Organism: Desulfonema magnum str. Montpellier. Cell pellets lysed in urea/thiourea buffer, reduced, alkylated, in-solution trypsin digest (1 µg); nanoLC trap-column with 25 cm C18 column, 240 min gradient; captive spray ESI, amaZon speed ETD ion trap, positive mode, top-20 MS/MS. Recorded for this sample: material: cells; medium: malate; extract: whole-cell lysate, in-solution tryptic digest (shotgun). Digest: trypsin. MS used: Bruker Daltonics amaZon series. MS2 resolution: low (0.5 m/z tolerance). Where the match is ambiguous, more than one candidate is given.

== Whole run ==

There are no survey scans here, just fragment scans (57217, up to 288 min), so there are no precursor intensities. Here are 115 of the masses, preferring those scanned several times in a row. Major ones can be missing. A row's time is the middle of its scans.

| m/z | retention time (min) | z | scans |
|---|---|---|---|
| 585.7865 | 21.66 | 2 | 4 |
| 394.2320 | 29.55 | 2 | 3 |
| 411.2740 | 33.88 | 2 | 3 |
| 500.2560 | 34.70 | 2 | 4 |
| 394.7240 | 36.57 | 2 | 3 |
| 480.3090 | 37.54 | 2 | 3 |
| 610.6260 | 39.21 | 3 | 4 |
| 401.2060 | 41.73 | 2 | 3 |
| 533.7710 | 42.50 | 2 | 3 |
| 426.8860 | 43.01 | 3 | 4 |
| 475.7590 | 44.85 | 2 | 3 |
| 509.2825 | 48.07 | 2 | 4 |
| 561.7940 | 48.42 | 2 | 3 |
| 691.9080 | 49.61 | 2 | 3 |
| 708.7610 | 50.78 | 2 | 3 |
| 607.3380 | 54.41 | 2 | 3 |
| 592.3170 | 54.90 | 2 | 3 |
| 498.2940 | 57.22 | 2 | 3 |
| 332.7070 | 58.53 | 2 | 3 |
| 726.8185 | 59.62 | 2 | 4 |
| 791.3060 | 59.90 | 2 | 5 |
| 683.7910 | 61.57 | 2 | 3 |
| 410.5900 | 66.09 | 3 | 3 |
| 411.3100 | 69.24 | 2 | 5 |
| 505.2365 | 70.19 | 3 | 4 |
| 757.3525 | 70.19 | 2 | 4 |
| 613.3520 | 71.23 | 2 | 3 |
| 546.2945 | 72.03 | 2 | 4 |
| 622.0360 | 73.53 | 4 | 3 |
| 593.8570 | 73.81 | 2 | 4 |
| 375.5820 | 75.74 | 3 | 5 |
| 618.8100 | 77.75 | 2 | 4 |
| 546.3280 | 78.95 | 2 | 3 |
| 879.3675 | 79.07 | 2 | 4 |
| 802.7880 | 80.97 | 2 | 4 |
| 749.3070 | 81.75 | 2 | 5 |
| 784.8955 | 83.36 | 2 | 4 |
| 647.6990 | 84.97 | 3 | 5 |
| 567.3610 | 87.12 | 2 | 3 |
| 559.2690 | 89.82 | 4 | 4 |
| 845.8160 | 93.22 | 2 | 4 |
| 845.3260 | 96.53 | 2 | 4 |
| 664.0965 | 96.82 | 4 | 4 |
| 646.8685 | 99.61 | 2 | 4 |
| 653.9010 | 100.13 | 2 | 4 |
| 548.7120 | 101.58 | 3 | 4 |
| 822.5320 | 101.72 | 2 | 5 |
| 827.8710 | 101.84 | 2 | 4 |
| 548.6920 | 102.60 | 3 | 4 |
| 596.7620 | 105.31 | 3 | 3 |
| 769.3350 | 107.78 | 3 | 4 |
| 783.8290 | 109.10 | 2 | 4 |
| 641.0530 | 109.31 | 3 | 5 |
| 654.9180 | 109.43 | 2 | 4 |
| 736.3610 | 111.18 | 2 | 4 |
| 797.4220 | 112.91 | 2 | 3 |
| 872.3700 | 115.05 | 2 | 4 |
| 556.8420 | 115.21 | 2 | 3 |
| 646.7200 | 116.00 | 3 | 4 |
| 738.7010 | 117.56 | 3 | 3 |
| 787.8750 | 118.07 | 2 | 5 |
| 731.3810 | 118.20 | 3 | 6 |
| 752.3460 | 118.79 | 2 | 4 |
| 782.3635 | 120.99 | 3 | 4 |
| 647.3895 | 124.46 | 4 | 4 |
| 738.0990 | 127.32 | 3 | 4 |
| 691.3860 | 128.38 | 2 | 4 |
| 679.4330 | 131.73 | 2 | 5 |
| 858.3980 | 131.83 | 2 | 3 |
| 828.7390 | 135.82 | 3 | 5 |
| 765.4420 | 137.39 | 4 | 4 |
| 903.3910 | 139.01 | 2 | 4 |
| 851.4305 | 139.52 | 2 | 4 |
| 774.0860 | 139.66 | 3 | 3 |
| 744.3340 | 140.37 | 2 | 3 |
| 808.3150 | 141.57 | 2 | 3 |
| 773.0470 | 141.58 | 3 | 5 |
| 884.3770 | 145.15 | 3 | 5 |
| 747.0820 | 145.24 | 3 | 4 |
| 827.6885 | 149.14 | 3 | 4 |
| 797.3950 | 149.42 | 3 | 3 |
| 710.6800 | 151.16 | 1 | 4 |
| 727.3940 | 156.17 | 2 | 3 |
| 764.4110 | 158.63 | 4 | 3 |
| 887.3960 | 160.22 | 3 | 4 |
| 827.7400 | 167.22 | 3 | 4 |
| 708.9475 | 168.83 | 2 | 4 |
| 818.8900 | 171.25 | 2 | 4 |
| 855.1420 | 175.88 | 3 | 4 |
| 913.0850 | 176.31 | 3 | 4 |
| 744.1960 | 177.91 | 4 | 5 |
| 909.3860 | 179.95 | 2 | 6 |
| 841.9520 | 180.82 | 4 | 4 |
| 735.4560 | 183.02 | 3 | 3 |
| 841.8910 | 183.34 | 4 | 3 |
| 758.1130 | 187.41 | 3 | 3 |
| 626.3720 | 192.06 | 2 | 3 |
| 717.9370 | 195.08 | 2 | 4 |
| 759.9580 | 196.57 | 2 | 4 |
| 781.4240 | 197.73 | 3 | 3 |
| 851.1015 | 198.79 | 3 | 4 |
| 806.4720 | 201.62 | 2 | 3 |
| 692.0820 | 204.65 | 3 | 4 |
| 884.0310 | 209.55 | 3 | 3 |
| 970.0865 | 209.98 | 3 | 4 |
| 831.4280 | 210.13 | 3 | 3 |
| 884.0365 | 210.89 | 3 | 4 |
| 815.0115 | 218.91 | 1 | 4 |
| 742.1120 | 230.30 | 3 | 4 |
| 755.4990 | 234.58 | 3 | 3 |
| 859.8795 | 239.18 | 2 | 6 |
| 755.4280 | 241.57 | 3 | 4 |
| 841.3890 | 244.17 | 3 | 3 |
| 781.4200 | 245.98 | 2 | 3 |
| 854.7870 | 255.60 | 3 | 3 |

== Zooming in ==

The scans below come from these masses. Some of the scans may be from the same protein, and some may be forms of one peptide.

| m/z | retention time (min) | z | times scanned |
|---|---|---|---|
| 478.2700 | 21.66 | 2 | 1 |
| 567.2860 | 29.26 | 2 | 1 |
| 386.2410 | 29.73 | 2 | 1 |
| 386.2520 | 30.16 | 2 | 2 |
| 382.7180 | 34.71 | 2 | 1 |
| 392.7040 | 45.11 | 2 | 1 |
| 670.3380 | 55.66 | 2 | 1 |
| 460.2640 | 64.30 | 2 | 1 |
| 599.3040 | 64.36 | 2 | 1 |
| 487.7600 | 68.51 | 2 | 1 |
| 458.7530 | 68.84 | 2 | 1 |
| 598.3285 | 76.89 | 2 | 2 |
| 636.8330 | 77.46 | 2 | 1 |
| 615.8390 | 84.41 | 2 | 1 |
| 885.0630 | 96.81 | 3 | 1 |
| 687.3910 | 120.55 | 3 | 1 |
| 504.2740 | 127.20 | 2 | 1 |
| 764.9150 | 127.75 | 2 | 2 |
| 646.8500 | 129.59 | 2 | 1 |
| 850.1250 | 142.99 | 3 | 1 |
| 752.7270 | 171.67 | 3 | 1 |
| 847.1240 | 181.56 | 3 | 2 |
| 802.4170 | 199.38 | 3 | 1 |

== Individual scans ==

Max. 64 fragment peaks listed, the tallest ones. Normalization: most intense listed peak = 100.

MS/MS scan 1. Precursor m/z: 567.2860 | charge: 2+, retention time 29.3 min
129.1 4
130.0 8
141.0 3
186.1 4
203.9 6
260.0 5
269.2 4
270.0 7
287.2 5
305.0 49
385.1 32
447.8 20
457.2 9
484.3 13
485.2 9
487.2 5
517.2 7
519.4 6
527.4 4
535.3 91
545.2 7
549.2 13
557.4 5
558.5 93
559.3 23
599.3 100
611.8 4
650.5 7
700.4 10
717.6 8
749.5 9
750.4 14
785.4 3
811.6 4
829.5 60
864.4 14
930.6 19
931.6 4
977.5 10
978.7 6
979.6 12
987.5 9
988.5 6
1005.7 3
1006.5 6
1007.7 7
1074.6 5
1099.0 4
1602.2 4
Proposed peptide: RIDVDTETGK
Conf.: almost certain
Competing matches: nothing close
Explained peaks:
| m/z | ion |
|---|---|
| 130.0 | y1-NH3 |
| 186.1 | y2-H2O |
| 203.9 | y2 |
| 270.0 | b2 |
| 287.2 | y3-H2O |
| 305.0 | y3 |
| 385.1 | b3 |
| 484.3 | b4 |
| 517.2 | y5-H2O |
| 535.3 | y5 |
| 558.5 | parent-H2O++ |
| 599.3 | b5 |
| 650.5 | y6 |
| 700.4 | b6 |
| 749.5 | y7 |
| 811.6 | b7-H2O |
| 829.5 | b7 |
| 864.4 | y8 |
| 930.6 | b8 |
| 931.6 | b8 13C |
| 977.5 | y9 |
| 978.7 | y9 13C |
| 987.5 | b9 |
| 988.5 | b9 13C |

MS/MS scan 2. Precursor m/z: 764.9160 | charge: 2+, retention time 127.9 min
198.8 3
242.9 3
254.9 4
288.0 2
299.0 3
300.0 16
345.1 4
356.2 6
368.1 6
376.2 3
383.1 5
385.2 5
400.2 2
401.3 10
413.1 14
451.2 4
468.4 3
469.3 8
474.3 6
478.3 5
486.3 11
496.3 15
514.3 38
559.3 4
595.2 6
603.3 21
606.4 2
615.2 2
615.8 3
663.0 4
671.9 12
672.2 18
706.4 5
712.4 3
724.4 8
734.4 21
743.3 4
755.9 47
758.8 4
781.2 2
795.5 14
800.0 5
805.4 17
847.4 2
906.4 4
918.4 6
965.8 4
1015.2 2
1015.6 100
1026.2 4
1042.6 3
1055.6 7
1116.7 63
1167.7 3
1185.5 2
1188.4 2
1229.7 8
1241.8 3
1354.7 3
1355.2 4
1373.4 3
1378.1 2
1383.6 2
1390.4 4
Proposed peptide: GELITPIAMEEGLR
Conf.: almost certain
Competing matches: nothing close
Explained peaks:
| m/z | ion |
|---|---|
| 300.0 | b3 |
| 345.1 | y3 |
| 385.2 | a4 |
| 413.1 | b4 |
| 474.3 | y4 |
| 486.3 | a5 |
| 496.3 | b5-H2O |
| 514.3 | b5 |
| 603.3 | y5 |
| 672.2 | y12++ |
| 706.4 | b7-H2O |
| 724.4 | b7 |
| 734.4 | y6 |
| 755.9 | parent-H2O++ |
| 795.5 | b8 |
| 805.4 | y7 |
| 918.4 | y8 |
| 1015.6 | y9 |
| 1055.6 | b10 |
| 1116.7 | y10 |
| 1229.7 | y11 |
| 1241.8 | b12 |
| 1354.7 | b13 |

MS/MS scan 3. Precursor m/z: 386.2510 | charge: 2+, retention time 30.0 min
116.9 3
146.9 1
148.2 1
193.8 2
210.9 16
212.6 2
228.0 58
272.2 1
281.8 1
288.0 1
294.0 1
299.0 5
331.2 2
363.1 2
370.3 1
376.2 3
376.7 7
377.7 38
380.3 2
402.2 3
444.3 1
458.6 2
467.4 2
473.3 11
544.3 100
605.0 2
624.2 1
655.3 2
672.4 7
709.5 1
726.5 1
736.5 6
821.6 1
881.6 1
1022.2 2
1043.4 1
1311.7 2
Proposed peptide: VQAAAALK
Conf.: almost certain
Competing matches: nothing close
Explained peaks:
| m/z | ion |
|---|---|
| 228.0 | b2 |
| 299.0 | b3 |
| 331.2 | y3 |
| 377.7 | parent-H2O++ |
| 402.2 | y4 |
| 473.3 | y5 |
| 544.3 | y6 |
| 672.4 | y7 |

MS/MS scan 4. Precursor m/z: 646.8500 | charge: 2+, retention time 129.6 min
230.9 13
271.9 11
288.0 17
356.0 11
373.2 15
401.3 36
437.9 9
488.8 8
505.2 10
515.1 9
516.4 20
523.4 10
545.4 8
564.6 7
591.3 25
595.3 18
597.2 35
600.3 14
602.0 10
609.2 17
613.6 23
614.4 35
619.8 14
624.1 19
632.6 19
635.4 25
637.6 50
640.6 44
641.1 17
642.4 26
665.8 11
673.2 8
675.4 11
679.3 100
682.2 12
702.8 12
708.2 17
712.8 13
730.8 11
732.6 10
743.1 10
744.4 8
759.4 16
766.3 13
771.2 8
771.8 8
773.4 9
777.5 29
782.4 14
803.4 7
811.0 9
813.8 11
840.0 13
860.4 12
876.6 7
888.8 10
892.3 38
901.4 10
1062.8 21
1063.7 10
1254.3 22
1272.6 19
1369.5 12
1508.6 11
Proposed peptide: TEGLNVYDILR
Conf.: almost certain
Competing matches: nothing close
Explained peaks:
| m/z | ion |
|---|---|
| 230.9 | b2 |
| 288.0 | b3 or y2 |
| 373.2 | a4 |
| 401.3 | y3 or b4 |
| 516.4 | y4 |
| 597.2 | b6-NH3 |
| 614.4 | b6 |
| 637.6 | parent-H2O++ |
| 679.3 | y5 |
| 759.4 | b7-H2O |
| 777.5 | b7 |
| 892.3 | y7 or b8 |
| 1062.8 | y9 |
| 1063.7 | y9 13C |

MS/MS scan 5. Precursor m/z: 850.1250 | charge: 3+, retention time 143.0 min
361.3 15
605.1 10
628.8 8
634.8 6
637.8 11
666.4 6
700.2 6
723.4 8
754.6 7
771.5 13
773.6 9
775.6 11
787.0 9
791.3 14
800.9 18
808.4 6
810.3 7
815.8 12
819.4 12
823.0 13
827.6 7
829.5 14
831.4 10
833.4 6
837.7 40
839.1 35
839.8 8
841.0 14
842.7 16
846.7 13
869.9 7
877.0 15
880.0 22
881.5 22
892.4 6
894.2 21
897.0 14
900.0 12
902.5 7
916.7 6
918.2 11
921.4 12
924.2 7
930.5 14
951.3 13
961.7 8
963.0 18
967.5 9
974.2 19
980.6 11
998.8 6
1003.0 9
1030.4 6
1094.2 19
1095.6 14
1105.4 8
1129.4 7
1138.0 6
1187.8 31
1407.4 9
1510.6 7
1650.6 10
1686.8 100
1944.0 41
Proposed peptide: AMSDELLELIKLPNISNKFESR selected as M+1
Conf.: about even
Competing matches: nothing close
Explained peaks:
| m/z | ion |
|---|---|
| 666.4 | y5 |
| 773.6 | y13++ |
| 775.6 | b14-H2O++ |
| 841.0 | b15++ |
| 951.3 | y16++ |
| 980.6 | y8 |

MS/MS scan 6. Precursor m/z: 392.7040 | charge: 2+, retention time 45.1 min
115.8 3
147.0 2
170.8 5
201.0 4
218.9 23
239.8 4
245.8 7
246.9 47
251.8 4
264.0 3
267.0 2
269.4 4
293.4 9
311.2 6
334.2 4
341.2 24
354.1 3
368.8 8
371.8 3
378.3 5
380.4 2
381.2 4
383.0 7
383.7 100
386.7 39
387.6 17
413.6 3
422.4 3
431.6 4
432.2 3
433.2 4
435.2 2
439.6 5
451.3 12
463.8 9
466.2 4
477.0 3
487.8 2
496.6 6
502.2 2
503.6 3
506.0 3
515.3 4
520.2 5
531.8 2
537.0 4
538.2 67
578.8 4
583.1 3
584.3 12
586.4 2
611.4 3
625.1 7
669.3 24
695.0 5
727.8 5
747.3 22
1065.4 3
Proposed peptide: FVSPHTP
Conf.: less likely
Competing matches: nothing close
Explained peaks:
| m/z | ion |
|---|---|
| 218.9 | a2 |
| 246.9 | b2 |
| 334.2 | b3 |
| 354.1 | y3 |
| 383.7 | parent-H2O++ |
| 433.2 | y4-H2O |
| 451.3 | y4 |
| 520.2 | y5-H2O |
| 538.2 | y5 |
| 669.3 | b6 |

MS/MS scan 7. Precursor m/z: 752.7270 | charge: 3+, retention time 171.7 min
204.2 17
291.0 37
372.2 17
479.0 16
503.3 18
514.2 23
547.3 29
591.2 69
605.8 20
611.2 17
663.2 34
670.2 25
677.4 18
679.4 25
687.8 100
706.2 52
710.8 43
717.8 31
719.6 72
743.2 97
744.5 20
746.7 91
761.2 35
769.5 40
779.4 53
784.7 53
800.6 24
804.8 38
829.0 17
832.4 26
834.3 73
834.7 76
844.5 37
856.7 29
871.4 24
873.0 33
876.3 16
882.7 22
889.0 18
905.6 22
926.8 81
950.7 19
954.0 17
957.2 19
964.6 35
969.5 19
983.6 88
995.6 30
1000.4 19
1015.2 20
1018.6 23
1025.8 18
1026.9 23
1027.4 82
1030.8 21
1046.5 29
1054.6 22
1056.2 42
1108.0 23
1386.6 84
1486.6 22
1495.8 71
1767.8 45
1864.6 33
Proposed peptide: FRDAVVPVFDDLYESVLSGK
Conf.: almost certain
Competing matches: nothing close
Explained peaks:
| m/z | ion |
|---|---|
| 204.2 | y2 |
| 291.0 | y3 |
| 503.3 | y5 |
| 687.8 | b12++ |
| 719.6 | y7 |
| 746.7 | parent-H2O+++ |
| 769.5 | b13++ |
| 784.7 | y14++ |
| 834.7 | y15++ |
| 882.7 | y8 |
| 926.8 | b16++ |
| 983.6 | b17++ |
| 995.6 | y9 |
| 1027.4 | b18++ |

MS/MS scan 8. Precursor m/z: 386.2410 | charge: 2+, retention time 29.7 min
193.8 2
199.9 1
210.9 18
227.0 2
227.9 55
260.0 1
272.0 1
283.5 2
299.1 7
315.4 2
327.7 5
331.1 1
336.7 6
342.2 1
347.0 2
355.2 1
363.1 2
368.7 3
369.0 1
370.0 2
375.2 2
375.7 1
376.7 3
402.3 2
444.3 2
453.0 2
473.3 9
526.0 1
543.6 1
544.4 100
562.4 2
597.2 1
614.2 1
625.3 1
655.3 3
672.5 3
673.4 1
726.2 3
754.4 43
Same precursor as scan 3 and at about the same time. Shared peaks include scan 3's b2, b3, y4, y5, y6 and y7.
Proposed peptide: VQAAAALK
Conf.: almost certain
Competing matches: nothing close
Explained peaks:
| m/z | ion |
|---|---|
| 210.9 | b2-NH3 |
| 227.9 | b2 |
| 299.1 | b3 |
| 336.7 | y7++ |
| 402.3 | y4 |
| 473.3 | y5 |
| 544.4 | y6 |
| 655.3 | y7-NH3 |
| 672.5 | y7 |
| 673.4 | y7 13C |

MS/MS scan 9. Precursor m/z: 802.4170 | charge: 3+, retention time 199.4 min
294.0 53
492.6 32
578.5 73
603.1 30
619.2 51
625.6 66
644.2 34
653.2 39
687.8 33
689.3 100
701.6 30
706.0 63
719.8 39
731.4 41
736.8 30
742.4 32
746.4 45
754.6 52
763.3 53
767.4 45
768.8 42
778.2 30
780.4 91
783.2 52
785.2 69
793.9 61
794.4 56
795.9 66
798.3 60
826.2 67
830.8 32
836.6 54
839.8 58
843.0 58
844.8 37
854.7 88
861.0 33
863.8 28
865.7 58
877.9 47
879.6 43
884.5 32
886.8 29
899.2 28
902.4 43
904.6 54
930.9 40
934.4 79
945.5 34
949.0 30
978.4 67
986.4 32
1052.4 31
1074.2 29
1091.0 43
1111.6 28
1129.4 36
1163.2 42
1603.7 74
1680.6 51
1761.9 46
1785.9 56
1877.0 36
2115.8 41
Proposed peptide: unknown

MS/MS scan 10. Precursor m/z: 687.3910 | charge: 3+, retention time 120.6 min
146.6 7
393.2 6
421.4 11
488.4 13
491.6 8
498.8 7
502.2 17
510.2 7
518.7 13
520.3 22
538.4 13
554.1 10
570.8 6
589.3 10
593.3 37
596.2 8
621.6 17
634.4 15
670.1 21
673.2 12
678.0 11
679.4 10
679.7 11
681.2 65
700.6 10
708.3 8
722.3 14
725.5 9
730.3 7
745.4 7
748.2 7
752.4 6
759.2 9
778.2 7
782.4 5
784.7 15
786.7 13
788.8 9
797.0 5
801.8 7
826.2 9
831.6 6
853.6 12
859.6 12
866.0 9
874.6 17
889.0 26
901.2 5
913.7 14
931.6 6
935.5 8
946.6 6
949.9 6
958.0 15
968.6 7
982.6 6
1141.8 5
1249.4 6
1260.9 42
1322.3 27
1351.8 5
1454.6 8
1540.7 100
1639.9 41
Proposed peptide: GIIHVSDNVEIVGIRPTLK
Conf.: almost certain
Competing matches: nothing close
Explained peaks:
| m/z | ion |
|---|---|
| 421.4 | b4 |
| 498.8 | y9++ |
| 502.2 | b5-H2O |
| 520.3 | b5 |
| 589.3 | b11++ or b6-H2O |
| 593.3 | y16+++ |
| 670.1 | y12++ |
| 681.2 | parent-H2O+++ |
| 722.3 | b7 |
| 784.7 | y7 |
| 801.8 | b15++ |
| 889.0 | y16++ |
| 901.2 | b17++ |
| 935.5 | b9 |
| 958.0 | b18++ |
| 1540.7 | y14 |
| 1639.9 | y15 |

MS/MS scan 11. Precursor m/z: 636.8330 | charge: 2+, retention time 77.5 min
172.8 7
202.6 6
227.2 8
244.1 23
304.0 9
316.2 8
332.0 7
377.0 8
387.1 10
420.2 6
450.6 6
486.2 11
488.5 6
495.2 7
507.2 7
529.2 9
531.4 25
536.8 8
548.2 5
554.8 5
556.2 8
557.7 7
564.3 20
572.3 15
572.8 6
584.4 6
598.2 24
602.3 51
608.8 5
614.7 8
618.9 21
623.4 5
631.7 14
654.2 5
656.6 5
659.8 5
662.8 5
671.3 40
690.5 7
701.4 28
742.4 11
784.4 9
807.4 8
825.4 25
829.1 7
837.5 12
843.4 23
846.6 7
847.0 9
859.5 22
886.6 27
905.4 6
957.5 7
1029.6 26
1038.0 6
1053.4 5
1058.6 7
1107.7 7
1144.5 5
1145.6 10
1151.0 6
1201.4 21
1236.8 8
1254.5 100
Proposed peptide: LSDAGQVATWPK
Conf.: almost certain
Competing matches: nothing close
Explained peaks:
| m/z | ion |
|---|---|
| 227.2 | y2-NH3 |
| 244.1 | y2 |
| 316.2 | b3 |
| 387.1 | b4 |
| 531.4 | y4 |
| 536.8 | y10++ |
| 572.3 | b6 |
| 584.4 | y5-H2O |
| 602.3 | y5 |
| 654.2 | b7-NH3 |
| 671.3 | b7 |
| 701.4 | y6 |
| 742.4 | b8 |
| 825.4 | b9-H2O |
| 843.4 | b9 |
| 886.6 | y8 |
| 957.5 | y9 |
| 1029.6 | b10 |

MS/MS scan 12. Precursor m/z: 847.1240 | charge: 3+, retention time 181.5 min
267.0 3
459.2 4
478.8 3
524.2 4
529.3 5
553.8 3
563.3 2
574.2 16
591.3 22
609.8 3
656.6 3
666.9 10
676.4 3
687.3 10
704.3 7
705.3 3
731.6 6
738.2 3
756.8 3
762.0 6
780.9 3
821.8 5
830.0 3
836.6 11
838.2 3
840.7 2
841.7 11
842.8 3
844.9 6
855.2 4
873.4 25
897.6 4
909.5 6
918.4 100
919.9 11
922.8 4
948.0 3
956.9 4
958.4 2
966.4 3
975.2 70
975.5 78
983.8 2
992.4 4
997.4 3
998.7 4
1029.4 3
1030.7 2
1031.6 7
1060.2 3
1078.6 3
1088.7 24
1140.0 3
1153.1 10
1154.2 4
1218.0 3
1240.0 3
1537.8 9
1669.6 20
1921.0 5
Proposed peptide: AYENIIFQVEDGIATITFNRPK
Conf.: almost certain
Competing matches: nothing close
Explained peaks:
| m/z | ion |
|---|---|
| 563.3 | a5 |
| 574.2 | b5-NH3 |
| 591.3 | b5 |
| 666.9 | y12++ |
| 676.4 | a6 |
| 687.3 | b6-NH3 |
| 704.3 | b6 |
| 705.3 | b6 13C |
| 731.6 | y13++ |
| 780.9 | y14++ |
| 844.9 | y15++ |
| 909.5 | y16-H2O++ |
| 918.4 | y16++ |
| 975.5 | y17++ |
| 1031.6 | y18++ |
| 1078.6 | b9 |
| 1088.7 | y19++ |
| 1153.1 | y20++ |

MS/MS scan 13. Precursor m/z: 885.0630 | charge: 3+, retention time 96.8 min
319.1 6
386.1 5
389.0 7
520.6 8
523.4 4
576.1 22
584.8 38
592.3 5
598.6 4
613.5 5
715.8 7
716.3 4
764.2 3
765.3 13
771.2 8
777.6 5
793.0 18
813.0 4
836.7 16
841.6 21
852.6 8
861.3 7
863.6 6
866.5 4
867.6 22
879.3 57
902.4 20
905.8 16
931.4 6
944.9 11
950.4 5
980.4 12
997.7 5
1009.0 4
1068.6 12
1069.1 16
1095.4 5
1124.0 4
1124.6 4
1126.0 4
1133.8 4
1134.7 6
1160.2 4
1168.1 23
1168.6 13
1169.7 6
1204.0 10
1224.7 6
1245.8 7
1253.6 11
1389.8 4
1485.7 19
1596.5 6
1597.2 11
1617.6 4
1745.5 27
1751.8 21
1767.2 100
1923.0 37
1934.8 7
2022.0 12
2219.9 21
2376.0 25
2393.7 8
Proposed peptide: MEQENVIHIEFDEHHAMEDATK
Conf.: almost certain
Competing matches: nothing close
Explained peaks:
| m/z | ion |
|---|---|
| 319.1 | y3 |
| 389.0 | b3 |
| 584.8 | b14+++ or y10++ |
| 715.8 | y12++ |
| 765.3 | y7 |
| 771.2 | y13-H2O++ |
| 836.7 | y14++ or b21+++ |
| 841.6 | y21+++ |
| 867.6 | b14-H2O++ |
| 879.3 | parent-H2O+++ |
| 902.4 | y8 |
| 905.8 | y15++ |
| 944.9 | b15++ |
| 980.4 | b16++ |
| 1068.6 | y18++ |
| 1124.0 | y19-H2O++ |
| 1168.1 | b19++ |
| 1168.6 | y10 |
| 1169.7 | y10 13C |
| 1204.0 | b20++ |
| 1485.7 | b12 |
| 1751.8 | b14 |
| 1923.0 | y16 |
| 2022.0 | y17 |
| 2219.9 | b18 |
| 2376.0 | y20-NH3 |

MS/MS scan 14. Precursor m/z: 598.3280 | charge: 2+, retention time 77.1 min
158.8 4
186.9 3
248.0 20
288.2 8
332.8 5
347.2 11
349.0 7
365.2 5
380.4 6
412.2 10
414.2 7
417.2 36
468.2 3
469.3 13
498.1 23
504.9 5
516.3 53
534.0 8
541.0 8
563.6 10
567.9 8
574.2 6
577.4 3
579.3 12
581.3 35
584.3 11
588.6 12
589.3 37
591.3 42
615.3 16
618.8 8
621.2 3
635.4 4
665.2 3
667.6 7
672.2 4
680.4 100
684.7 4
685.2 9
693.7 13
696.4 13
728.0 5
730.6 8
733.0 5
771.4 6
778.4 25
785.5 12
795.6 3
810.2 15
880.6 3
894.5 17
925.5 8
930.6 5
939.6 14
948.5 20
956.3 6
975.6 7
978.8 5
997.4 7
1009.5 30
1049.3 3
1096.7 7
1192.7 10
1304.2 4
Proposed peptide: VSDDVVYAVTK
Conf.: almost certain
Competing matches: nothing close
Explained peaks:
| m/z | ion |
|---|---|
| 248.0 | y2 |
| 347.2 | y3 |
| 417.2 | b4 |
| 516.3 | b5 |
| 581.3 | y5 |
| 589.3 | parent-H2O++ |
| 615.3 | b6 |
| 680.4 | y6 |
| 778.4 | b7 |
| 894.5 | y8 |
| 948.5 | b9 |
| 1009.5 | y9 |

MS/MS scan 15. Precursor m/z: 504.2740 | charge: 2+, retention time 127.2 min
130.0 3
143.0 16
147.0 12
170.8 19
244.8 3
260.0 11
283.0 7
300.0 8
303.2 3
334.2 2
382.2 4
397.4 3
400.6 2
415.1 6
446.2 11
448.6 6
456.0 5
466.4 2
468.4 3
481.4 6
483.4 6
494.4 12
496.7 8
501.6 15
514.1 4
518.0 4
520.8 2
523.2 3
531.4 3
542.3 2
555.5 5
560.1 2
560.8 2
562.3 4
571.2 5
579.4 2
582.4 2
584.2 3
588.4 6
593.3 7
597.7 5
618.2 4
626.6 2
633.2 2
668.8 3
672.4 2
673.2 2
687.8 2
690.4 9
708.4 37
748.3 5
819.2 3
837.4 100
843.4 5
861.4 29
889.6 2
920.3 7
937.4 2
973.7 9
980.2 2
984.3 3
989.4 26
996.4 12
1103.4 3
Proposed peptide: GLEDFWIK
Conf.: almost certain
Competing matches: nothing close
Explained peaks:
| m/z | ion |
|---|---|
| 130.0 | y1-NH3 |
| 143.0 | a2 |
| 147.0 | y1 |
| 170.8 | b2 |
| 260.0 | y2 |
| 300.0 | b3 |
| 415.1 | b4 |
| 446.2 | y3 |
| 562.3 | b5 |
| 593.3 | y4 |
| 690.4 | y5-H2O |
| 708.4 | y5 |
| 748.3 | b6 |
| 819.2 | y6-H2O |
| 837.4 | y6 |
| 843.4 | b7-H2O |
| 861.4 | b7 |

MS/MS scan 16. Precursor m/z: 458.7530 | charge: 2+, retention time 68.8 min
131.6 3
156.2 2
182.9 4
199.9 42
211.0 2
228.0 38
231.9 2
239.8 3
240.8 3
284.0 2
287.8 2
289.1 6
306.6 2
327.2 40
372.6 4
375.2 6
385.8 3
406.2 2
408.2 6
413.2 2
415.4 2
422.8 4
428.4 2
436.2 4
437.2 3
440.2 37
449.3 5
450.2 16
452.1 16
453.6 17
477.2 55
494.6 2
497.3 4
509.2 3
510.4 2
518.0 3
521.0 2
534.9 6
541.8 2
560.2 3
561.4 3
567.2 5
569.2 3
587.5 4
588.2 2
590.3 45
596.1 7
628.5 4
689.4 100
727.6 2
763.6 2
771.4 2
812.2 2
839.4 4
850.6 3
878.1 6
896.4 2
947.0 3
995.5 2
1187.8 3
Proposed peptide: NIVIGMGGR
Conf.: almost certain
Competing matches: nothing close
Explained peaks:
| m/z | ion |
|---|---|
| 211.0 | b2-NH3 |
| 228.0 | b2 |
| 289.1 | y3 |
| 327.2 | b3 |
| 440.2 | b4 |
| 477.2 | y5 |
| 497.3 | b5 |
| 590.3 | y6 |
| 689.4 | y7 |

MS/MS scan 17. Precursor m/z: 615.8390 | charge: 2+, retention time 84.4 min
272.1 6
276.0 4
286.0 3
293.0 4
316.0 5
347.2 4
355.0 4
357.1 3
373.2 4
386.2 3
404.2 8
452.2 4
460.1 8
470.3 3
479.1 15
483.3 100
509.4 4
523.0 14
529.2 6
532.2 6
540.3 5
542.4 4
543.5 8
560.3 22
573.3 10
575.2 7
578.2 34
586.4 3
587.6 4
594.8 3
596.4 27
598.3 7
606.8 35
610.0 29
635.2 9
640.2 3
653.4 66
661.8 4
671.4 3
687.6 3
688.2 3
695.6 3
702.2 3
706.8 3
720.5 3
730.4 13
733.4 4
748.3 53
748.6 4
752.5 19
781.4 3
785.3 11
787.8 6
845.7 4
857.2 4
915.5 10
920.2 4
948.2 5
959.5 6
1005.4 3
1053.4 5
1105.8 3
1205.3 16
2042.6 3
Proposed peptide: SVEYVGLPNPR
Conf.: almost certain
Competing matches: nothing close
Explained peaks:
| m/z | ion |
|---|---|
| 272.1 | y2 |
| 316.0 | b3 |
| 386.2 | y3 |
| 479.1 | b4 |
| 483.3 | y4 |
| 523.0 | y9++ |
| 560.3 | b5-H2O |
| 578.2 | b5 |
| 596.4 | y5 |
| 606.8 | parent-H2O++ |
| 635.2 | b6 |
| 653.4 | y6 |
| 720.5 | a7 |
| 730.4 | b7-H2O |
| 748.3 | b7 |
| 752.5 | y7 |
| 845.7 | b8 |
| 915.5 | y8 |
| 959.5 | b9 |

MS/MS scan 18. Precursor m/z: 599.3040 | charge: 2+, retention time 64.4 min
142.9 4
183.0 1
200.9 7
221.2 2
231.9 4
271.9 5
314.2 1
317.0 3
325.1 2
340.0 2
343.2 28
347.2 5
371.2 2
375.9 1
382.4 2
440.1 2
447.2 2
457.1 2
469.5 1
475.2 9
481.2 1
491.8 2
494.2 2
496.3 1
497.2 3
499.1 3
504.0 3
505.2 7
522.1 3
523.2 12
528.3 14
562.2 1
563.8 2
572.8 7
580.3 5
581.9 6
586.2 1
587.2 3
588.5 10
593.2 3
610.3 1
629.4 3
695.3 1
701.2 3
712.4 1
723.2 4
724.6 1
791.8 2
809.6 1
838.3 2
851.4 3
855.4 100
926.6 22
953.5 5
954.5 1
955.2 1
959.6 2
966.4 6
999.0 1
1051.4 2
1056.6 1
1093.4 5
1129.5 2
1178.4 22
Proposed peptide: AAEAPGLLQDGR
Conf.: almost certain
Competing matches: nothing close
Explained peaks:
| m/z | ion |
|---|---|
| 142.9 | b2 |
| 231.9 | y2 |
| 271.9 | b3 |
| 325.1 | b4-H2O |
| 343.2 | b4 |
| 347.2 | y3 |
| 475.2 | y4 |
| 497.2 | b6 |
| 528.3 | y10++ |
| 588.5 | y5 |
| 701.2 | y6 |
| 723.2 | b8 |
| 851.4 | b9 |
| 855.4 | y8 |
| 926.6 | y9 |
| 966.4 | b10 |

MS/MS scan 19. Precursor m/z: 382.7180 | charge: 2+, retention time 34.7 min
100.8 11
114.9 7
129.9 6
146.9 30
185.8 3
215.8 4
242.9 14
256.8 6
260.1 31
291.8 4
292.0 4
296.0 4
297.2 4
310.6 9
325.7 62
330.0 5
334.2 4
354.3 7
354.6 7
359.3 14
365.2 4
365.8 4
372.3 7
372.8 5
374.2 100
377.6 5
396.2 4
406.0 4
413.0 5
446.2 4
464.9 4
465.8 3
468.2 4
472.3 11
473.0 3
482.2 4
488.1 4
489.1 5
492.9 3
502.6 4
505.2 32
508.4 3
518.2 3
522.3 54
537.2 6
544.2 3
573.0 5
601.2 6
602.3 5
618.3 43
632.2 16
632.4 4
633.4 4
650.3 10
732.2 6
Proposed peptide: GGQYVLK
Conf.: almost certain
Competing matches: nothing close
Explained peaks:
| m/z | ion |
|---|---|
| 114.9 | b2 |
| 146.9 | y1 |
| 242.9 | b3 |
| 260.1 | y2 |
| 325.7 | y5++ |
| 359.3 | y3 |
| 406.0 | b4 |
| 505.2 | b5 |
| 522.3 | y4 |
| 601.2 | b6-NH3 |
| 618.3 | b6 |
| 650.3 | y5 |

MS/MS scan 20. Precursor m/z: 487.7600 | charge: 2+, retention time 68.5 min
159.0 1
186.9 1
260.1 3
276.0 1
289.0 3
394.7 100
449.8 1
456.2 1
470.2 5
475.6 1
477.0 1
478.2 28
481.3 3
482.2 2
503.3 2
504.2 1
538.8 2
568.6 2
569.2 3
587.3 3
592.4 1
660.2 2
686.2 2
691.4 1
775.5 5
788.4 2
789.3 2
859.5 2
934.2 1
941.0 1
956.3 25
Proposed peptide: DAPGFVVNR
Conf.: highly likely
Competing matches: nothing close
Explained peaks:
| m/z | ion |
|---|---|
| 289.0 | y2 |
| 394.7 | y7++ |
| 569.2 | b6-H2O |
| 587.3 | b6 |
| 686.2 | b7 |

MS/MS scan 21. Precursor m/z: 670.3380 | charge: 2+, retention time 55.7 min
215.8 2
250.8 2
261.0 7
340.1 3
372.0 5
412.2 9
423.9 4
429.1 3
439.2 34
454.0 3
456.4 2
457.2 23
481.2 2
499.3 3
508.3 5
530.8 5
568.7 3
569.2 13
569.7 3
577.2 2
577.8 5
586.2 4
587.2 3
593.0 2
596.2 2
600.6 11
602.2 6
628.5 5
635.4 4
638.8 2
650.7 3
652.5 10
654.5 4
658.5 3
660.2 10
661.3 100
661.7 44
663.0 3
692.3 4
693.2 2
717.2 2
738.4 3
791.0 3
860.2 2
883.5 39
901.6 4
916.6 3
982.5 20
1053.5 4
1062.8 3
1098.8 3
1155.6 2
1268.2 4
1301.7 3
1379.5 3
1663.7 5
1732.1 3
Proposed peptide: ANTAVPQAYYNK
Conf.: almost certain
Competing matches: nothing close
Explained peaks:
| m/z | ion |
|---|---|
| 261.0 | y2 |
| 340.1 | b4-H2O |
| 429.1 | a5 |
| 439.2 | b5-H2O |
| 457.2 | b5 |
| 569.2 | y4-H2O |
| 577.8 | y10++ |
| 658.5 | y5 |
| 661.3 | parent-H2O++ |
| 883.5 | y7 |
| 916.6 | b9 |
| 982.5 | y8 |
| 1053.5 | y9 |

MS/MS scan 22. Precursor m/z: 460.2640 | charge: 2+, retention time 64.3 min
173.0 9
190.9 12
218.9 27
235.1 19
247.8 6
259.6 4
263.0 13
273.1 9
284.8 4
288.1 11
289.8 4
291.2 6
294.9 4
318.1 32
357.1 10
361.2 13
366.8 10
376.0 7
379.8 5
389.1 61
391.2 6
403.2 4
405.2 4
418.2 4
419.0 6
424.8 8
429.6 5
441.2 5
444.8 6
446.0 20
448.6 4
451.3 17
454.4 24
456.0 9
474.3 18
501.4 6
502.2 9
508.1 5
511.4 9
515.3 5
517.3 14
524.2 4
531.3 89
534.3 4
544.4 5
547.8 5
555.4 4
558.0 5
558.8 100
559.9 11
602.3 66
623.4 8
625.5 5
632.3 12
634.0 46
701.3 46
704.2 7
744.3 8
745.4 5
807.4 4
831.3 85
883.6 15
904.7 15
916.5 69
Proposed peptide: AFVAGADIR
Conf.: almost certain
Competing matches: nothing close
Explained peaks:
| m/z | ion |
|---|---|
| 190.9 | a2 |
| 218.9 | b2 |
| 288.1 | y2 |
| 318.1 | b3 |
| 361.2 | a4 |
| 389.1 | b4 |
| 403.2 | y3 |
| 418.2 | a5 |
| 424.8 | y8++ |
| 446.0 | b5 |
| 451.3 | parent-H2O++ |
| 474.3 | y4 |
| 517.3 | b6 |
| 531.3 | y5 |
| 602.3 | y6 |
| 632.3 | b7 |
| 701.3 | y7 |

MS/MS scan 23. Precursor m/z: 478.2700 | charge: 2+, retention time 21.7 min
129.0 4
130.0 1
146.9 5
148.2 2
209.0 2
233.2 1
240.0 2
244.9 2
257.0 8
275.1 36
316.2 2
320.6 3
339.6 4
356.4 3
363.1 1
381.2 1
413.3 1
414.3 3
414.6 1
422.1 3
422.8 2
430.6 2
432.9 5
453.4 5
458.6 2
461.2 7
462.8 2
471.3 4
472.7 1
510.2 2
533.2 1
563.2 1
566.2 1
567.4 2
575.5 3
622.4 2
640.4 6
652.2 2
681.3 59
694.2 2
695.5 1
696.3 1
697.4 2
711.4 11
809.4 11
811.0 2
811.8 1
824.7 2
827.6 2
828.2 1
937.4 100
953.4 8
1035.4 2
Proposed peptide: MIAHIDKK
Conf.: almost certain
Competing matches: nothing close
Explained peaks:
| m/z | ion |
|---|---|
| 275.1 | y2 |
| 320.6 | y5++ |
| 356.4 | y6++ |
| 453.4 | b4 |
| 640.4 | y5 |
| 681.3 | b6 |
| 711.4 | y6 |
| 809.4 | b7 |

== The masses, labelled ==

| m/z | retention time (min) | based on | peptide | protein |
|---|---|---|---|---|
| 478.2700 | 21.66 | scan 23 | MIAHIDKK | cdhA1 |
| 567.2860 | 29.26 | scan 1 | RIDVDTETGK | fhs |
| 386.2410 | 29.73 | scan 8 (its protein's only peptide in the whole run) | VQAAAALK | hup (rests on one peptide) |
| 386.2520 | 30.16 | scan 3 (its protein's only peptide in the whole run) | VQAAAALK | hup (rests on one peptide) |
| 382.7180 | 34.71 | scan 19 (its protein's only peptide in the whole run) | GGQYVLK | Cytidylate kinase-like family protein (A0A975BYP2) (rests on one peptide) |
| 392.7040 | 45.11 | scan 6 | FVSPHTP (only a guess) | Leucine-binding domain-containing protein (A0A975BJ24), if the peptide is right |
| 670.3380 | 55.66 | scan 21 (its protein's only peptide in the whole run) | ANTAVPQAYYNK | trpB2 (rests on one peptide) |
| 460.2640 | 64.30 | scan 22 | AFVAGADIR | enoyl-CoA hydratase (A0A975BPW0) |
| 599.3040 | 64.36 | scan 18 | AAEAPGLLQDGR | TRAP transporter, receptor protein (A0A975GNH2) |
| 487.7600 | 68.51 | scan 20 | DAPGFVVNR | enoyl-CoA hydratase (A0A975BPW0) |
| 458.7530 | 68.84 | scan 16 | NIVIGMGGR | fhs |
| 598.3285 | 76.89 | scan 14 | VSDDVVYAVTK | TRAP transporter, receptor protein (A0A975GNH2) |
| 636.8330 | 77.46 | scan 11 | LSDAGQVATWPK | ilvC |
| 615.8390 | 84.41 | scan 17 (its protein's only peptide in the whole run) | SVEYVGLPNPR | dsrK (rests on one peptide) |
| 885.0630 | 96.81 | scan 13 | MEQENVIHIEFDEHHAMEDATK | cdhA1 |
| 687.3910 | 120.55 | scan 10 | GIIHVSDNVEIVGIRPTLK | tuf |
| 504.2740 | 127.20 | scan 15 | GLEDFWIK | Leucine-binding domain-containing protein (A0A975BJ24) |
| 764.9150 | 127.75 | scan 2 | GELITPIAMEEGLR | tuf |
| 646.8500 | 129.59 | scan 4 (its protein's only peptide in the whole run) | TEGLNVYDILR | rplD (rests on one peptide) |
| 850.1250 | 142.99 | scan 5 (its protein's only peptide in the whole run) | AMSDELLELIKLPNISNKFESR selected as M+1 (uncertain) | Heat shock protein, Hsp 70 family and DUF3731 (A0A975BQP0), if the peptide is right (rests on one peptide) |
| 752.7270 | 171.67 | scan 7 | FRDAVVPVFDDLYESVLSGK | ilvC |
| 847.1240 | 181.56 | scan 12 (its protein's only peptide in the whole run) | AYENIIFQVEDGIATITFNRPK | crt (rests on one peptide) |
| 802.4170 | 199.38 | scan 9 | unknown | - |

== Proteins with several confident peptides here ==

- Scans 1 and 16: 2 peptides of Formate-tetrahydrofolate ligase (fhs, A0A975BTN9). These scans cover residues 198-206 and 573-582 of its 587 residues.
- Scans 2 and 10: 2 peptides of Elongation factor Tu (tuf, A0A975BGK9). These scans cover residues 247-265 and 373-386 of its 406 residues.
- Scans 7 and 11: 2 peptides of Ketol-acid reductoisomerase (ilvC, A0A975GLE7). These scans cover residues 98-109 and 284-303 of its 348 residues.
- Scans 13 and 23: 2 peptides of Carbon monoxide dehydrogenase (cdhA1, A0A975BHE3). These scans cover residues 386-407 and 643-650 of its 675 residues.
- Scans 14 and 18: 2 peptides of TRAP transporter, receptor protein (dnm_038020, A0A975GNH2). These scans cover residues 184-195 and 274-284 of its 331 residues.
- Scans 20 and 22: 2 peptides of enoyl-CoA hydratase (dnm_055620, A0A975BPW0). These scans cover residues 184-192 and 427-435 of its 679 residues.